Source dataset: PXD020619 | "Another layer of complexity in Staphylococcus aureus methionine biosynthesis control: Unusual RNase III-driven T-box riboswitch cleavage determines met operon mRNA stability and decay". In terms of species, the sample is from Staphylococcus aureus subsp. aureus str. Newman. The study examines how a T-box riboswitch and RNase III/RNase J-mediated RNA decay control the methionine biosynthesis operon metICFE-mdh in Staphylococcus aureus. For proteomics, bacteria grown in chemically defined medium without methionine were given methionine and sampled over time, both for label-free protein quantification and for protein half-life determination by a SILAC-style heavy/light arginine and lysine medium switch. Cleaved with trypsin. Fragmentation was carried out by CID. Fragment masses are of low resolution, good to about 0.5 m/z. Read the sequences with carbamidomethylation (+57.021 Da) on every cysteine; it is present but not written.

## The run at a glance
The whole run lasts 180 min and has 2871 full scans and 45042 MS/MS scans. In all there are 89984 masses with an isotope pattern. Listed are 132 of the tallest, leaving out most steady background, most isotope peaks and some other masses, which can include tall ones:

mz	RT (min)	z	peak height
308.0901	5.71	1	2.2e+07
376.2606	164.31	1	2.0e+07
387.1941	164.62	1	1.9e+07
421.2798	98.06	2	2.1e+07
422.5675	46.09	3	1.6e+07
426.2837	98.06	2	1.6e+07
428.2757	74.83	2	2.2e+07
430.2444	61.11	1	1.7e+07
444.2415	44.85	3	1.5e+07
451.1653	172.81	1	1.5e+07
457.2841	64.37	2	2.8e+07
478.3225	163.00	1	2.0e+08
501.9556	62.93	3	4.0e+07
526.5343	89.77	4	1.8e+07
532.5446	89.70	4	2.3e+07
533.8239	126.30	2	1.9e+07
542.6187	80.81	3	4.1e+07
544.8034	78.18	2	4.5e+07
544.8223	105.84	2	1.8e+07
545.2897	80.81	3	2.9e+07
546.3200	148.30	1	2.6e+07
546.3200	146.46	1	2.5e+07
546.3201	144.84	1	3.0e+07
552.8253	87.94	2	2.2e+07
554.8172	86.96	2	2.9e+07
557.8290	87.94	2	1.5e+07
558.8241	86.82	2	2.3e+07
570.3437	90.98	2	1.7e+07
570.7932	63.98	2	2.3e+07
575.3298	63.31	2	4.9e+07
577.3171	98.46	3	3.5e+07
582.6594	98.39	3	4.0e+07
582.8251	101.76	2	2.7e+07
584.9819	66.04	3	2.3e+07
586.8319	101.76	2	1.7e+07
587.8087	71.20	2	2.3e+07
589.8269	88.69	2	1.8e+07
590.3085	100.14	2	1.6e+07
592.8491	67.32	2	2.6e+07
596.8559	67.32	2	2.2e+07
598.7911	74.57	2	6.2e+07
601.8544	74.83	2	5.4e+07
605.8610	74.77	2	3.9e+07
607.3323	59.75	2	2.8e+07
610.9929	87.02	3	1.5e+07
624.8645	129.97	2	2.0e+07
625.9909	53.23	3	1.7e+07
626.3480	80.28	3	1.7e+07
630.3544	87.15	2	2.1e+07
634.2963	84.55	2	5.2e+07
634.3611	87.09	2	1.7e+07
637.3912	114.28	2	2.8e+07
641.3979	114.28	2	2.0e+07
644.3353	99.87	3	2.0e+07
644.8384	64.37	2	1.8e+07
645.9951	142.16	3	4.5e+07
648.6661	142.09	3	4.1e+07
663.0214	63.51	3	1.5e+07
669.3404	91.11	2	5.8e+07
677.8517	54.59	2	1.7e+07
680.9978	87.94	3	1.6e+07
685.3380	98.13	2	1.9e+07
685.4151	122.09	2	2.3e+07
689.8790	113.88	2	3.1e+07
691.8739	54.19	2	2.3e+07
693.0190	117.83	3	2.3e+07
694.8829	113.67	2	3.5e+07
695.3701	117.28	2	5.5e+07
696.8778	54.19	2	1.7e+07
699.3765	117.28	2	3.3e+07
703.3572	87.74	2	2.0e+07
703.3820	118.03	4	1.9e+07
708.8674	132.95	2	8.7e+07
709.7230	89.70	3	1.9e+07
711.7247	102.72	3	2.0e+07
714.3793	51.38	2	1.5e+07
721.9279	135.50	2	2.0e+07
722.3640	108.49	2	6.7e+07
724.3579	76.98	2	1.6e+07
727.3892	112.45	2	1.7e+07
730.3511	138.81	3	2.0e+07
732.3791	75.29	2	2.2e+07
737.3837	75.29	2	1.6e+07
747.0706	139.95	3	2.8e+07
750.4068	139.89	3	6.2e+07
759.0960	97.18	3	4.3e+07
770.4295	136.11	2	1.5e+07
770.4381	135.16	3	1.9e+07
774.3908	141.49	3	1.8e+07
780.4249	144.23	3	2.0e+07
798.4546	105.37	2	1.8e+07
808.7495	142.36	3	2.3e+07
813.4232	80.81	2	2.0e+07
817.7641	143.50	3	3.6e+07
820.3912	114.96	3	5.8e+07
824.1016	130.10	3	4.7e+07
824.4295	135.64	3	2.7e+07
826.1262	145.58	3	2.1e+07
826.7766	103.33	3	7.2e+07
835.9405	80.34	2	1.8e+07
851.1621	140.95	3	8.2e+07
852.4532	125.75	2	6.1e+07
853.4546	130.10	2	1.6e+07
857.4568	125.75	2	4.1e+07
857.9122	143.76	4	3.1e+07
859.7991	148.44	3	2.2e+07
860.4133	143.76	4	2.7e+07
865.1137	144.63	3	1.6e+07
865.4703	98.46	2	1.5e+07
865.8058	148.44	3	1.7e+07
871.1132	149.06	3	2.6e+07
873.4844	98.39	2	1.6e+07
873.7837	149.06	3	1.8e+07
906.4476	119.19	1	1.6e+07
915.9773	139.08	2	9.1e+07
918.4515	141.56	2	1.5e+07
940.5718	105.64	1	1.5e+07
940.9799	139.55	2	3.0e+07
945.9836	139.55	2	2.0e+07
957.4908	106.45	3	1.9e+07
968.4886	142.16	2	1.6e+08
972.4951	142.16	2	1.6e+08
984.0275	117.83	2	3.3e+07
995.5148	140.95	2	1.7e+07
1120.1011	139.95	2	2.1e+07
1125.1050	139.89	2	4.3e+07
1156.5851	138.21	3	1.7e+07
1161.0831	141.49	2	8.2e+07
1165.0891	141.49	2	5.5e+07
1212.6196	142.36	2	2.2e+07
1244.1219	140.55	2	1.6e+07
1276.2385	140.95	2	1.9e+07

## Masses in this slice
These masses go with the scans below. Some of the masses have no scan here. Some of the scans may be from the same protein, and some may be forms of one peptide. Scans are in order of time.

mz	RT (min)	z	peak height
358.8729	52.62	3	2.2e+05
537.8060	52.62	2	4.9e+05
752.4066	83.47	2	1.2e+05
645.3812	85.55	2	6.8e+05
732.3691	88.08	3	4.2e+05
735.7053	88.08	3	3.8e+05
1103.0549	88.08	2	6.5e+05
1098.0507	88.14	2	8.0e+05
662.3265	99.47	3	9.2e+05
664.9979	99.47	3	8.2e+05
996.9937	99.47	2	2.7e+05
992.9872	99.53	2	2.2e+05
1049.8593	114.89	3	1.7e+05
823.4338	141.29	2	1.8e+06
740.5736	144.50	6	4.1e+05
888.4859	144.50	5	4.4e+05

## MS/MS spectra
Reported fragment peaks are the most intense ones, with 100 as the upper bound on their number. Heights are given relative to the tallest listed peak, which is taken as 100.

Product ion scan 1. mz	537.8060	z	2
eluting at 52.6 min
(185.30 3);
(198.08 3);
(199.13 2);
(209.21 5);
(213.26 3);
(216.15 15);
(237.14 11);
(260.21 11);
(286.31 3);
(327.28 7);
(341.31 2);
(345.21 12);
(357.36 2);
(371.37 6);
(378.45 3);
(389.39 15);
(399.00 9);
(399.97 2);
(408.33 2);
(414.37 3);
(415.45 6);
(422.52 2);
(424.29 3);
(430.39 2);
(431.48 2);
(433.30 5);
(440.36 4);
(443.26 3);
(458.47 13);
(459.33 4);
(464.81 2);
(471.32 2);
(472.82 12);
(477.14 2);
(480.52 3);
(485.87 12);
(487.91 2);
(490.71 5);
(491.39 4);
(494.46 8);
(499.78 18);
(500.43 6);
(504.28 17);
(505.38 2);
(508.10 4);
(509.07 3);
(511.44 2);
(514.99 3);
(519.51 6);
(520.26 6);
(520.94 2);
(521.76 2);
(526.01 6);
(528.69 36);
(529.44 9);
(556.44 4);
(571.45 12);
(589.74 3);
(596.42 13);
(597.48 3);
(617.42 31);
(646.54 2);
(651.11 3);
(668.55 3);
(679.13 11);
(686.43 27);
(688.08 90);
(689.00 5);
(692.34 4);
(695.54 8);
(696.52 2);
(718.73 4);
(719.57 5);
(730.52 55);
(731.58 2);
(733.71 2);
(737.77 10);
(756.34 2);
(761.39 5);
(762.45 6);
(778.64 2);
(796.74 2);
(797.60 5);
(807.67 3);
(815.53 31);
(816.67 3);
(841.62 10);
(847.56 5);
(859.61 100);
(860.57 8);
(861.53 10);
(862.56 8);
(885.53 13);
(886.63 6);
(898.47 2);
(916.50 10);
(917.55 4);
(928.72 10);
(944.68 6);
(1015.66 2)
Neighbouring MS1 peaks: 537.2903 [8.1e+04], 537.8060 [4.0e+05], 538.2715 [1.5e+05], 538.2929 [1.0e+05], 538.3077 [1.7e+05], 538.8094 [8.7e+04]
Labelled peaks: 260.21 is y2 +LK, 389.39 is y3 +E, 504.28 is y4 +D, 617.42 is y5 +I, 730.52 is y6 +I, 859.61 is y7 +E, 494.46 is y8 2+ +K, 216.15 is b2 +SK, 345.21 is b3 +E, 458.47 is b4 +I, 571.45 is b5 +I, 686.43 is b6 +D, 815.53 is b7 +E, 928.72 is b8 +L, 841.62 is y7-H2O, 327.28 is b3-H2O, 440.36 is b4-H2O, 528.69 is prec-H2O 2+, 459.33 is b4 iso1, 505.38 is y4 iso1, 731.58 is y6 iso1, 816.67 is b7 iso1, 860.57 is y7 iso1
Match: SKEIIDELK
Match probability: 99%
From: Translation initiation factor IF-2 (infB, A6QGG8)

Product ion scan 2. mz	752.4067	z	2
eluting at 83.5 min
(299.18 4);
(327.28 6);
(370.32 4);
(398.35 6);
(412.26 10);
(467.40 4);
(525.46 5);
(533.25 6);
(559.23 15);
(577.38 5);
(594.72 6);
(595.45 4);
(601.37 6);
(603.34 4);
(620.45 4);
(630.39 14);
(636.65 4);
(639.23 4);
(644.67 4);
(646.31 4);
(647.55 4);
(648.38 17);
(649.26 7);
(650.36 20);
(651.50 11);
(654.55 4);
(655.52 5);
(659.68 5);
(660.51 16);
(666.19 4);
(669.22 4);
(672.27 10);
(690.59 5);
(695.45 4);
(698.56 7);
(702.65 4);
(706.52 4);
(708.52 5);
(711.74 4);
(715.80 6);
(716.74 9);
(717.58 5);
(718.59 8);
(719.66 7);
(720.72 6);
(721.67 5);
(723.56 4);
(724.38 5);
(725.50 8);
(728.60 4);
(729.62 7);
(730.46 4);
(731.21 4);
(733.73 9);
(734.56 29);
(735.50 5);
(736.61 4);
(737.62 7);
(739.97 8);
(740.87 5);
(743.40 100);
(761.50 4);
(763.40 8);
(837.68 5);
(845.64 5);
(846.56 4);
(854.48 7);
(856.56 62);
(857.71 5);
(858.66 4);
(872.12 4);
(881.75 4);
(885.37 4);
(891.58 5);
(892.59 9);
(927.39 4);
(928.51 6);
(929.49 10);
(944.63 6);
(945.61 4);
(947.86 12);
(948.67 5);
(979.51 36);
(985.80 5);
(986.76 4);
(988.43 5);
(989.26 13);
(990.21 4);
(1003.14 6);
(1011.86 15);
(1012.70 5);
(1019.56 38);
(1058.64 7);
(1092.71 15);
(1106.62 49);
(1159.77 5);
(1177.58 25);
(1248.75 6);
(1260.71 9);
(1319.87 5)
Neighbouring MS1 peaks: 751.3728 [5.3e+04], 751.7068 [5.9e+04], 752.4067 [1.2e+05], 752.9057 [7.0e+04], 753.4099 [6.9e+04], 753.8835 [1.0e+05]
Labelled peaks: 533.25 is y5, 646.31 is y6 +L, 856.56 is y8 +LP, 1019.56 is y9 +Y, 1106.62 is y10 +S, 1177.58 is y11 +A, 1248.75 is y12 +A, 660.51 is y13 2+ +A, 327.28 is b4, 398.35 is b5 +A, 648.38 is b7 +SY, 761.50 is b8 +L, 1058.64 is b11 +PLS, 1260.71 is b13 +DS, 725.50 is y7-H2O, 467.40 is b6-H2O, 630.39 is b7-H2O, 299.18 is a4, 370.32 is a5, 649.26 is b7 iso1, 857.71 is y8 iso1
Match: IAAAASYLPLSDSPK
Match probability: 99%
From: Diadenylate cyclase (dacA, A0A0H3K9U9)

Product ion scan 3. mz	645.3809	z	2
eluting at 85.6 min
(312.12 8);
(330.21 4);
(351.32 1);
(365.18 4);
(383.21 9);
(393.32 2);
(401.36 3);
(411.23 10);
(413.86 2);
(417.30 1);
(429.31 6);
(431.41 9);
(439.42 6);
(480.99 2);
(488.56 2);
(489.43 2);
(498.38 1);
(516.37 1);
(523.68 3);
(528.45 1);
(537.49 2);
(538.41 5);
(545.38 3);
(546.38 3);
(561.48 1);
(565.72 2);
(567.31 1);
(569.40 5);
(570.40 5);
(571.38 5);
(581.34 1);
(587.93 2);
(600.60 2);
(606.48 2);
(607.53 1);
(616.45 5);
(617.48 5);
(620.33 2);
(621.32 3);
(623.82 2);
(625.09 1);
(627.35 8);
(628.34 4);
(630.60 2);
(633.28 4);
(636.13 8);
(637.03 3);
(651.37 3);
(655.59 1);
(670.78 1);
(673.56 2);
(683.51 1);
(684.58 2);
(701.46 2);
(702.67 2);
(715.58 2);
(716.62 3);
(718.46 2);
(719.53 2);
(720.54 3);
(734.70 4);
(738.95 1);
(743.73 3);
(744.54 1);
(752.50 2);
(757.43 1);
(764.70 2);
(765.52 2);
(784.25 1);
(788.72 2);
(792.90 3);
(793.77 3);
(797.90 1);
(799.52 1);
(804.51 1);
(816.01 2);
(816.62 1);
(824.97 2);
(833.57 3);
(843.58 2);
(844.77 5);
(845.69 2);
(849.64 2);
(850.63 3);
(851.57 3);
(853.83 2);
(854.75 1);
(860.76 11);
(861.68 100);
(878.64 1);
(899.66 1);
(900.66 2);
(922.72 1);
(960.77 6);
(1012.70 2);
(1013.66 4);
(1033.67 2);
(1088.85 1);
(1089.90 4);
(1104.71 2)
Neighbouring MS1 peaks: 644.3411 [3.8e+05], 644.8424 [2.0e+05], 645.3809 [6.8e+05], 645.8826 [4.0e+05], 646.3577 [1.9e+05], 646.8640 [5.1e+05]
Labelled peaks: 439.42 is y4, 538.41 is y5 +V, 764.70 is y7 +II, 383.21 is y7 2+, 861.68 is y8 +P, 431.41 is y8 2+, 960.77 is y9 +V, 1089.90 is y10 +E, 330.21 is b3 +EAE, 429.31 is b4 +V, 752.50 is b7 +PII, 851.57 is b8 +V, 411.23 is b4-H2O, 833.57 is b8-H2O, 401.36 is a4
Match: EAEVPIIVAVNK(+8.01)
Match probability: 99%
From: Translation initiation factor IF-2 (infB, A6QGG8)

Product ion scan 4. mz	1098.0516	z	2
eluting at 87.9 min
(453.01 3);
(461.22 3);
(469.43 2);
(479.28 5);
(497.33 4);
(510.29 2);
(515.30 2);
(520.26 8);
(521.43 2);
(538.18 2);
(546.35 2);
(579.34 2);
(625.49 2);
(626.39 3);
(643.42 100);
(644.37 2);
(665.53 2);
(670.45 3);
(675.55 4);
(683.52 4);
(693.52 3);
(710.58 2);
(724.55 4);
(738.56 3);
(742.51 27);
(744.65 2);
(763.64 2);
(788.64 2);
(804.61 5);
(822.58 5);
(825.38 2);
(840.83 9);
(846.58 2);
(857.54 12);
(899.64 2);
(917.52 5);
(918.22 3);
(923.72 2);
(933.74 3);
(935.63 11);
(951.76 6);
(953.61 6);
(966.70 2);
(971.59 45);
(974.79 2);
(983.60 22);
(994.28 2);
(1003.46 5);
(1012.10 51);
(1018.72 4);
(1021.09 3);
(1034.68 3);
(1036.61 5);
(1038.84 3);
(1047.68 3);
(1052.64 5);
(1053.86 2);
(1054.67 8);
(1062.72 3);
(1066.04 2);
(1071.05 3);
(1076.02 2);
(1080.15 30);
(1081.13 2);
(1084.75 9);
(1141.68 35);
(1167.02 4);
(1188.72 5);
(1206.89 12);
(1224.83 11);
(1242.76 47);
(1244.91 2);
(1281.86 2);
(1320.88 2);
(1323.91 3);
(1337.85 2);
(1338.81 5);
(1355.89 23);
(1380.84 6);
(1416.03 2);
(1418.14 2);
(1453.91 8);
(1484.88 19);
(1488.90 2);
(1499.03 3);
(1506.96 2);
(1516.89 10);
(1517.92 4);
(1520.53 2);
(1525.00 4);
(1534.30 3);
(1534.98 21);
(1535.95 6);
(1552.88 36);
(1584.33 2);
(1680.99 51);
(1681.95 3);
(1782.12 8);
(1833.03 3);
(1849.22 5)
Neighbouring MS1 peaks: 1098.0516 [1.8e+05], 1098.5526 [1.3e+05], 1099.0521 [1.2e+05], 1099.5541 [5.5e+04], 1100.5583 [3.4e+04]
Labelled peaks: 546.35 is y5, 643.42 is y6 +P, 742.51 is y7 +V, 857.54 is y8 +D, 971.59 is y9 +N, 1084.75 is y10 +I, 1141.68 is y11 +G, 1242.76 is y12 +T, 1355.89 is y13 +I, 1484.88 is y14 +E, 1680.99 is y16 +PV, 1782.12 is y17 +T, 983.60 is y19 2+ +PS, 1012.10 is y20 2+ +G, 1047.68 is y21 2+ +A, 515.30 is b6, 1054.67 is b11, 1224.83 is b13 +GI, 1453.91 is b15 +ND, 1552.88 is b16 +V, 625.49 is y6-H2O, 626.39 is y6-NH3, 724.55 is y7-H2O, 1337.85 is y13-H2O, 497.33 is b6-H2O, 693.52 is b8-H2O, 822.58 is b9-H2O, 935.63 is b10-H2O, 1036.61 is b11-H2O, 1206.89 is b13-H2O, 1534.98 is b16-H2O, 683.52 is a8, 644.37 is y6 iso1, 1681.95 is y16 iso1
Match: TAGPSTPVEITGINDVPQAGDR
Match probability: 99%
From: Translation initiation factor IF-2 (infB, A6QGG8)

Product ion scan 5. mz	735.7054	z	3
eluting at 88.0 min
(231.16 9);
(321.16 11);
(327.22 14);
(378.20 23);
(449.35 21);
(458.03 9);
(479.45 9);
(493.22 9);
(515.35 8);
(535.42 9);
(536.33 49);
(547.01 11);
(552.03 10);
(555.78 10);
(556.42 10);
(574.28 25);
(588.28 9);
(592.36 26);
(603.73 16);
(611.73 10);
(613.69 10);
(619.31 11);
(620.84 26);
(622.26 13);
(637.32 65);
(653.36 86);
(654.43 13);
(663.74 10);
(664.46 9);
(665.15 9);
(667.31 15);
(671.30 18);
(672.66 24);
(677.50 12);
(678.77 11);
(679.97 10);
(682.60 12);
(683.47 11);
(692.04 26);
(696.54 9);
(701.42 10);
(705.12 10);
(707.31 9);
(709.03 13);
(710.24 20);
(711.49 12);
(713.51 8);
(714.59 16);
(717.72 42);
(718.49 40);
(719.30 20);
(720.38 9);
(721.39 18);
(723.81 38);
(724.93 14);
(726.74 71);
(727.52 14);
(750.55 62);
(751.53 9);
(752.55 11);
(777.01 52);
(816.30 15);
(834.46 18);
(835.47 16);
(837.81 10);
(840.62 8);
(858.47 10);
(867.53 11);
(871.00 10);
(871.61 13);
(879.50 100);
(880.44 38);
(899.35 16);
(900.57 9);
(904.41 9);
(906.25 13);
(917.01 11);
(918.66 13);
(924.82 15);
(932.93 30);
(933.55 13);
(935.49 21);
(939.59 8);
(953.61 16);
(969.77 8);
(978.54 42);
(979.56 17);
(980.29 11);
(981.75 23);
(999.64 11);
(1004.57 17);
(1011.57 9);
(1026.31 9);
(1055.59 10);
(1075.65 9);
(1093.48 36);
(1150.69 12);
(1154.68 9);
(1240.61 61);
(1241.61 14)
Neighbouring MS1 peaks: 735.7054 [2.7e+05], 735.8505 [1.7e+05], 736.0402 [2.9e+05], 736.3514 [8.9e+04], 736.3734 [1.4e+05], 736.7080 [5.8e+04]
Relative to scan 4, this peptide measures about 10.01 Da heavier. Shared peaks include that scan's b6. Moved by the same mass: that scan's y6 to 653.36, y7 to 752.55, y8 to 867.53.
Labelled peaks: 653.36 is y6, 752.55 is y7 +V, 867.53 is y8 +D, 515.35 is b6, 711.49 is b8 +PV, 777.01 is b16 2+, 935.49 is b10-H2O, 327.22 is b4 or y6 2+, 556.42 is b12 2+ or y5, 953.61 is b20 2+ or b10, 654.43 is y6 iso1
Match: TAGPSTPVEITGINDVPQAGDR(+10.01)
Match probability: 90%
From: Translation initiation factor IF-2 (infB, A6QGG8)

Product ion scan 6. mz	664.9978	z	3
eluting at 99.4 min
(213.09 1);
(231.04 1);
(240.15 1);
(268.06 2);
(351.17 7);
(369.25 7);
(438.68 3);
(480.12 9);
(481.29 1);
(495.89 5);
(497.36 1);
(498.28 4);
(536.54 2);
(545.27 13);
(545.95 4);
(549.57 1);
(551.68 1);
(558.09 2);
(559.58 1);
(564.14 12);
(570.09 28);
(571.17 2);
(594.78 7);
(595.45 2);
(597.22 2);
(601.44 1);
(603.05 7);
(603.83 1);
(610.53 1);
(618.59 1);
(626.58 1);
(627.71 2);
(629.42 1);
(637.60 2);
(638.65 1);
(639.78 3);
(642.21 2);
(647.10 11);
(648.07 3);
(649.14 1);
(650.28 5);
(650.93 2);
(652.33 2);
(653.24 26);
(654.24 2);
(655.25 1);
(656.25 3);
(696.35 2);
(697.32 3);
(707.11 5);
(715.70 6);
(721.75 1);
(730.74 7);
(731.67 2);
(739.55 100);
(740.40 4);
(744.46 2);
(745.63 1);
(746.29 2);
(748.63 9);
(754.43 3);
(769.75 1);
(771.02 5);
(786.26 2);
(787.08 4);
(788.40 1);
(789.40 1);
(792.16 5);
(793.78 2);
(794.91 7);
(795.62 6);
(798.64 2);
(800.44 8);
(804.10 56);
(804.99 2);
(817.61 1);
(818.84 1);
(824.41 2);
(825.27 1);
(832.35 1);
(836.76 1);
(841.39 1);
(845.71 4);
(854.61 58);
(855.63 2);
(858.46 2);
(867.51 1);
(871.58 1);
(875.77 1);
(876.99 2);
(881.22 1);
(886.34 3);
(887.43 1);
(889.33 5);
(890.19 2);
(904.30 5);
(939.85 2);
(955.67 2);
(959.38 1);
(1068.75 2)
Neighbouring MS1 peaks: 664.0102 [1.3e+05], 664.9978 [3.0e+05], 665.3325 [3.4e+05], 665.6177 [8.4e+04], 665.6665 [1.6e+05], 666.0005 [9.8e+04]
Labelled peaks: 495.89 is y8 2+, 545.27 is y9 2+ +V, 804.10 is y13 2+, 854.61 is y14 2+ +T, 570.09 is y14 3+, 748.63 is b13 2+, 480.12 is y4-NH3, 564.14 is y14-H2O 3+, 498.28 is b5-H2O, 739.55 is y6 or y12 2+, 481.29 is y4-NH3 iso1
Match: EGVTECEVVNHIEQTIK(+8.01)
Match probability: 99%
From: a variant or close relative of Uncharacterized peptidase SAV1708 (SAV1708, Q99TF5)

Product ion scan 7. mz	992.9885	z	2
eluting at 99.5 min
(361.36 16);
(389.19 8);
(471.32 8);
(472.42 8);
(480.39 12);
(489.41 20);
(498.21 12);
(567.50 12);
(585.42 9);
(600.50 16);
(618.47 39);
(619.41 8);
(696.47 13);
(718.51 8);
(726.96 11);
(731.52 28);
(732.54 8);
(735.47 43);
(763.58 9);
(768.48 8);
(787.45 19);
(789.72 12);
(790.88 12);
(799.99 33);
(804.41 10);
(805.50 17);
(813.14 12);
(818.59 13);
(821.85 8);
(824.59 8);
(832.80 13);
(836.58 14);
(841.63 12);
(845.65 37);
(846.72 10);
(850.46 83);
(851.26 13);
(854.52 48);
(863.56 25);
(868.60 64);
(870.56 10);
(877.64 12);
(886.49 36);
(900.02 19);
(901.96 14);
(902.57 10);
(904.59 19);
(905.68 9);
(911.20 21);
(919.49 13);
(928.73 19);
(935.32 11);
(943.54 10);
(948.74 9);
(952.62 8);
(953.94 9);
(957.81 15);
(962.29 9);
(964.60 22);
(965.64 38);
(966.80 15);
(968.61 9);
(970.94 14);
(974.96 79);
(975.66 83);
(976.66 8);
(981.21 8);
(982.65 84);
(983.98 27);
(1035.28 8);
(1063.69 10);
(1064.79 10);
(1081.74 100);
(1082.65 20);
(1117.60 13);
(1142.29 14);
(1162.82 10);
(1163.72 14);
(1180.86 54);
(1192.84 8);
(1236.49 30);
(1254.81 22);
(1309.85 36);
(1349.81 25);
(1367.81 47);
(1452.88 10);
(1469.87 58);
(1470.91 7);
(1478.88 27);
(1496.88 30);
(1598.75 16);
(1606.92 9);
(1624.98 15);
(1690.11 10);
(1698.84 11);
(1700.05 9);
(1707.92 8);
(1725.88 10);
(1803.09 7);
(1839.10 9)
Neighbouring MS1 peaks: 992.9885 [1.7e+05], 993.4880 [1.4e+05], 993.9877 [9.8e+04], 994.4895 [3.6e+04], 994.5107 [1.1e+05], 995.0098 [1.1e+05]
Labelled peaks: 361.36 is y3 +TIK, 489.41 is y4 +Q, 618.47 is y5 +E, 731.52 is y6 +I, 868.60 is y7 +H, 982.65 is y8 +N, 1081.74 is y9 +V, 1180.86 is y10 +V, 1309.85 is y11 +E, 1469.87 is y12 +C, 735.47 is y12 2+, 799.99 is y13 2+ +E, 850.46 is y14 2+ +T, 928.73 is y16 2+ +GV, 805.50 is b7, 904.59 is b8 +V, 1117.60 is b10 +VN, 1254.81 is b11 +H, 1367.81 is b12 +I, 1496.88 is b13 +E, 1624.98 is b14 +Q, 813.14 is b14 2+, 1725.88 is b15 +T, 863.56 is b15 2+, 600.50 is y5-H2O, 964.60 is y8-H2O, 965.64 is y8-NH3, 1063.69 is y9-H2O, 1162.82 is y10-H2O, 1452.88 is y12-NH3, 787.45 is b7-H2O, 886.49 is b8-H2O, 1349.81 is b12-H2O, 1478.88 is b13-H2O, 1606.92 is b14-H2O, 1707.92 is b15-H2O, 1839.10 is b16 or y16-NH3, 983.98 is prec-H2O 2+, 619.41 is y5 iso1, 732.54 is y6 iso1, 905.68 is b8 iso1, 966.80 is y8-NH3 iso1, 1082.65 is y9 iso1, 1470.91 is y12 iso1
Match: EGVTECEVVNHIEQTIK
Match probability: 99%
From: a variant or close relative of Uncharacterized peptidase SAV1708 (SAV1708, Q99TF5)

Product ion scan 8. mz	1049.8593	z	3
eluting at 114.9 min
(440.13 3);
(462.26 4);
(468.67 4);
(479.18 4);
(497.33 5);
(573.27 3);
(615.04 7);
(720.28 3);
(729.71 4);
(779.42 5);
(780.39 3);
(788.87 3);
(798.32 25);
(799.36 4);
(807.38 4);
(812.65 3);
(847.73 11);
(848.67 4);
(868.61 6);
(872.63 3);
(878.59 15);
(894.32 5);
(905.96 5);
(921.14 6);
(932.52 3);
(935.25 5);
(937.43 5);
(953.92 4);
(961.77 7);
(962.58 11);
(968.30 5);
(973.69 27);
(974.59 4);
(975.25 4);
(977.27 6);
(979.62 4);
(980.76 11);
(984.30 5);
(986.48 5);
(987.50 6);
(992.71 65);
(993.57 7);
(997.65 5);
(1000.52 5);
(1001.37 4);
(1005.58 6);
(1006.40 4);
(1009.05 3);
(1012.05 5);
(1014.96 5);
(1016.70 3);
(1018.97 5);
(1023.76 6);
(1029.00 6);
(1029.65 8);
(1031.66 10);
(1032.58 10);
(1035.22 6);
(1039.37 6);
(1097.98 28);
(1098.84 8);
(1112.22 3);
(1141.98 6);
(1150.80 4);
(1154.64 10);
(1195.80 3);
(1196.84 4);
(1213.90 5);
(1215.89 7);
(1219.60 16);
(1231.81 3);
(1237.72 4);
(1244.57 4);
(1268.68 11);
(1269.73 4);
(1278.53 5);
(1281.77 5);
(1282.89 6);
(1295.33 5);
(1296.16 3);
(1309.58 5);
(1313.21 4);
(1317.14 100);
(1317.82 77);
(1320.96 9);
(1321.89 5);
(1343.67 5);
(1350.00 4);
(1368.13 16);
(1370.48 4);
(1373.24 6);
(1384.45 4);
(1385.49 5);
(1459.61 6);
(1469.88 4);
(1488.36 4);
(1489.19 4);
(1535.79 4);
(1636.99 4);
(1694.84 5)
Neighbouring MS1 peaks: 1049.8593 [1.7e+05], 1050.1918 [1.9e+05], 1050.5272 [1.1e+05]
Labelled peaks: 798.32 is y14 2+, 1694.84 is y15 +V, 847.73 is y15 2+, 962.58 is y17 2+ +ND, 1018.97 is y18 2+ +I, 1097.98 is y20 2+ +TG, 1268.68 is y23 2+ +VEI, 1317.14 is y24 2+ +P, 878.59 is y24 3+, 1368.13 is y25 2+ +T, 973.69 is y27 3+ +PS, 1488.36 is y28 2+ +G, 992.71 is y28 3+
Match: TAGPSTPVEITGINDVPQ(+0.98)AGDRFVVFSDEK
Match probability: 25%
Other candidates: TAGPSTPVEITGIN(+0.98)DVPQAGDRFVVFSDEK (confidence 5%)
From: Translation initiation factor IF-2 (infB, A6QGG8), if the peptide is right

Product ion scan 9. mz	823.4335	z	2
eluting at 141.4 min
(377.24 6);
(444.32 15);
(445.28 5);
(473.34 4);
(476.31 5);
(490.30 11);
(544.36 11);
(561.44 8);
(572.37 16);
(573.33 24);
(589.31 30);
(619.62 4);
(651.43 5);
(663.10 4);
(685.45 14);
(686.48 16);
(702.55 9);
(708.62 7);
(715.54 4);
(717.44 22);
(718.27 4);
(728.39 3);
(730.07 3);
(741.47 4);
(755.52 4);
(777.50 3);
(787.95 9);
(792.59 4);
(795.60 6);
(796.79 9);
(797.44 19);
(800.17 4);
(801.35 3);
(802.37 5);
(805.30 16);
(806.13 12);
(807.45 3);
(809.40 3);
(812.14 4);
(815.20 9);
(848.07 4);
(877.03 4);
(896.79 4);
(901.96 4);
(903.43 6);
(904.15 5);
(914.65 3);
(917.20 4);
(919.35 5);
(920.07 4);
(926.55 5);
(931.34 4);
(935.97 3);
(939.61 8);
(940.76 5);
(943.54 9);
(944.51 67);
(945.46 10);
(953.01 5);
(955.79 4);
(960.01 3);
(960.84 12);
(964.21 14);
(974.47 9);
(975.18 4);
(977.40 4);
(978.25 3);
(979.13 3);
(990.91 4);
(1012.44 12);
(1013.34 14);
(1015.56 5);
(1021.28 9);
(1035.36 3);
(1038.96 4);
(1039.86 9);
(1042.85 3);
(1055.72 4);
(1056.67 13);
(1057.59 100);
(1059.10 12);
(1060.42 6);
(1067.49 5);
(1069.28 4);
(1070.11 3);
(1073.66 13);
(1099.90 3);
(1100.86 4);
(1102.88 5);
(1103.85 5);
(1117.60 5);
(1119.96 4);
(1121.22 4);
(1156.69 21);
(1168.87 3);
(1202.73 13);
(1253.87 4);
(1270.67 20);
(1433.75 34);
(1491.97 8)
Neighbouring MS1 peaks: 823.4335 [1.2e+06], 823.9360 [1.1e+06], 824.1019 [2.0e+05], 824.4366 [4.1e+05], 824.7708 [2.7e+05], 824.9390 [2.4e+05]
Labelled peaks: 444.32 is y4, 573.33 is y5 +E, 686.48 is y6 +I, 944.51 is y8 +EE, 1057.59 is y9 +I, 1156.69 is y10 +V, 1270.67 is y11 +N, 1433.75 is y12 +Y, 717.44 is y12 2+, 490.30 is b4, 589.31 is b5 +V, 702.55 is b6 +I, 1073.66 is b9 +EEI, 1202.73 is b10 +E, 797.44 is y7-H2O, 926.55 is y8-H2O, 473.34 is b4-NH3, 572.37 is b5-NH3, 685.45 is b6-NH3, 943.54 is b8-NH3, 1055.72 is b9-H2O, 1056.67 is b9-NH3, 561.44 is a5, 445.28 is y4 iso1, 945.46 is y8 iso1
Match: VIYNVIEEIESAMK(+8.01)
Match probability: 99%
From: Translation initiation factor IF-2 (infB, A6QGG8)

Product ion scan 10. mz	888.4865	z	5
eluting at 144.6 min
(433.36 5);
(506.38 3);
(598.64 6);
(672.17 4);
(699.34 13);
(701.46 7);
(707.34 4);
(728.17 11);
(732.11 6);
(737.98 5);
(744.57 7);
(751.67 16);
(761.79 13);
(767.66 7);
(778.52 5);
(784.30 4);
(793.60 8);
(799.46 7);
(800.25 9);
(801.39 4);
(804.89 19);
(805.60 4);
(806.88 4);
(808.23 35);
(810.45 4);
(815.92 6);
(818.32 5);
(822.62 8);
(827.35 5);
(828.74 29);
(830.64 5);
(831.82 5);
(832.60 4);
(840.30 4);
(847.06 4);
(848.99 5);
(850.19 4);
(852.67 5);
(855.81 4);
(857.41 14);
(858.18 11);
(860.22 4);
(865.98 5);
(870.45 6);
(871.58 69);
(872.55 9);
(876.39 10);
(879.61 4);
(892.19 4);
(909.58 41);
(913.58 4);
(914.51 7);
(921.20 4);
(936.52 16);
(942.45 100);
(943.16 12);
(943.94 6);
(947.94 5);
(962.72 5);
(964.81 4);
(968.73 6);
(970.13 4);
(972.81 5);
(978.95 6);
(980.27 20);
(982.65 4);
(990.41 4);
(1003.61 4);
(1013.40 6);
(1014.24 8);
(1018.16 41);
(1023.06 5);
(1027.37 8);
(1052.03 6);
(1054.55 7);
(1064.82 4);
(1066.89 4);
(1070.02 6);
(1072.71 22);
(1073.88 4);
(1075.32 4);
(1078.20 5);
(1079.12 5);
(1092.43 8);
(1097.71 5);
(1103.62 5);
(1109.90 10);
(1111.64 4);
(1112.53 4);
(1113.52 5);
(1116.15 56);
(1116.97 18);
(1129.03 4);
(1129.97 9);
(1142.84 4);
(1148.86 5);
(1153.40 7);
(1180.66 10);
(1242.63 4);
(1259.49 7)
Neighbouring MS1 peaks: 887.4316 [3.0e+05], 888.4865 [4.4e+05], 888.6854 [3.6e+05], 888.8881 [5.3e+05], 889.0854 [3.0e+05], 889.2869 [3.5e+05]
Labelled peaks: 506.38 is y4, 800.25 is y14 2+, 728.17 is y20 3+, 761.79 is y21 3+ +T, 804.89 is y22 3+ +E, 828.74 is y23 3+ +A, 871.58 is y24 3+ +E, 909.58 is y25 3+ +L, 942.45 is y26 3+ +V, 980.27 is y27 3+ +I, 1018.16 is y28 3+ +N, 1072.71 is y29 3+ +Y, 1111.64 is b10, 751.67 is b13 2+ +IYN, 808.23 is b14 2+ +I, 857.41 is b15 2+ +V
Match: FGEPSK(+8.01)EAQEIYNIVLEAETSAIQAIK(+8.01)PGIPLK(+8.01)DIDHIAR(+10.01)
Match probability: 80%
From: Uncharacterized peptidase SAV1708 (SAV1708, Q99TF5), if the peptide is right

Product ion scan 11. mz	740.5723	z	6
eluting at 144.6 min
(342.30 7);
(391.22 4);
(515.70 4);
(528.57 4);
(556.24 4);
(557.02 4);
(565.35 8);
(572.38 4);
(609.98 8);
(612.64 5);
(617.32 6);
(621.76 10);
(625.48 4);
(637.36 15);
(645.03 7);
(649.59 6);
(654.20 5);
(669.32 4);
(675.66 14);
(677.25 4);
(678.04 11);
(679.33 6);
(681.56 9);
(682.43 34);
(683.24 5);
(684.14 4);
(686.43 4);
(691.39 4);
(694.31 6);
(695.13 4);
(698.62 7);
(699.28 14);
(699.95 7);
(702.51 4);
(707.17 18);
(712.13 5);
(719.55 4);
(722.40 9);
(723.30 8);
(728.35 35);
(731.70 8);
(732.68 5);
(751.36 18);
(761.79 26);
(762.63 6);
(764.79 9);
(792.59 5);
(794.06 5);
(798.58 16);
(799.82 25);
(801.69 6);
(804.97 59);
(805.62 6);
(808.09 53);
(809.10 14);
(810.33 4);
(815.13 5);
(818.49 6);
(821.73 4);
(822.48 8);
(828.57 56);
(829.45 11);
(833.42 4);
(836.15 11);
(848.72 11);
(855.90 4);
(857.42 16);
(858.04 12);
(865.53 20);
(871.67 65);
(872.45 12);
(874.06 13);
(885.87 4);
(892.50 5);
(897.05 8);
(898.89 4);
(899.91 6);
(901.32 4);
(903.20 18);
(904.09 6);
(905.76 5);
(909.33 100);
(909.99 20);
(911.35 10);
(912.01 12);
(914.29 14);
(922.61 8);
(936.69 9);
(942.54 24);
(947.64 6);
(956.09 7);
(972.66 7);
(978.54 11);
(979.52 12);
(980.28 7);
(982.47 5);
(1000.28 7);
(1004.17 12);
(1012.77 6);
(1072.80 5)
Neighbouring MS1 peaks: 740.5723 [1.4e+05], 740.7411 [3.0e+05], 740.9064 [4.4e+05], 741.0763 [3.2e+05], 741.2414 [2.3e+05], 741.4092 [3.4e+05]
Labelled peaks: 728.35 is y20 3+, 804.97 is y22 3+ +ET, 828.57 is y23 3+ +A, 871.67 is y24 3+ +E, 909.33 is y25 3+ +L, 942.54 is y26 3+ +V, 654.20 is b6, 982.47 is b9 +EAQ, 751.36 is b13 2+, 808.09 is b14 2+ +I, 857.42 is b15 2+ +V, 914.29 is b16 2+ +L, 978.54 is b17 2+ +E, 637.36 is b6-NH3
Match: FGEPSK(+8.01)EAQEIYNIVLEAETSAIQAIK(+8.01)PGIPLK(+8.01)DIDHIAR(+10.01)
Match probability: 98%
From: Uncharacterized peptidase SAV1708 (SAV1708, Q99TF5)

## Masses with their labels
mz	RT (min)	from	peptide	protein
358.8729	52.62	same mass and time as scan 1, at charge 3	SKEIIDELK	infB
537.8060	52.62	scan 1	SKEIIDELK	infB
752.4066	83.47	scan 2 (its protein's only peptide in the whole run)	IAAAASYLPLSDSPK	dacA (rests on one peptide)
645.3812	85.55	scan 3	EAEVPIIVAVNK(+8.01)	infB
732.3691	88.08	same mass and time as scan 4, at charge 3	TAGPSTPVEITGINDVPQAGDR	infB
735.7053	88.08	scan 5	TAGPSTPVEITGINDVPQAGDR(+10.01)	infB
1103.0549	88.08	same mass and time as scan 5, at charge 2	TAGPSTPVEITGINDVPQAGDR(+10.01)	infB
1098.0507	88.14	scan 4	TAGPSTPVEITGINDVPQAGDR	infB
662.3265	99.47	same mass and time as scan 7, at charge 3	EGVTECEVVNHIEQTIK	a variant or close relative of SAV1708
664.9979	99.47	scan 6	EGVTECEVVNHIEQTIK(+8.01)	a variant or close relative of SAV1708
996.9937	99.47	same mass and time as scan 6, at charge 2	EGVTECEVVNHIEQTIK(+8.01)	a variant or close relative of SAV1708
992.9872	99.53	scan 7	EGVTECEVVNHIEQTIK	a variant or close relative of SAV1708
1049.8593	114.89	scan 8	TAGPSTPVEITGINDVPQ(+0.98)AGDRFVVFSDEK (only a guess)	infB, if the peptide is right
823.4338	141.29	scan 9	VIYNVIEEIESAMK(+8.01)	infB
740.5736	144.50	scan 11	FGEPSK(+8.01)EAQEIYNIVLEAETSAIQAIK(+8.01)PGIPLK(+8.01)DIDHIAR(+10.01)	SAV1708
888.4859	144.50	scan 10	FGEPSK(+8.01)EAQEIYNIVLEAETSAIQAIK(+8.01)PGIPLK(+8.01)DIDHIAR(+10.01) (uncertain)	SAV1708, if the peptide is right

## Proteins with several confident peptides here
- Scans 1, 3, 4, 5 and 9: 4 peptides of Translation initiation factor IF-2 (infB, A6QGG8). These scans cover residues 17-25, 306-317, 437-458 and 588-601 of its 705 residues. Scan 8 may belong here too.
- Scans 6, 7 and 11: 2 peptides of Uncharacterized peptidase SAV1708 (SAV1708, Q99TF5) or of its close relatives. Scan 10 may belong here too.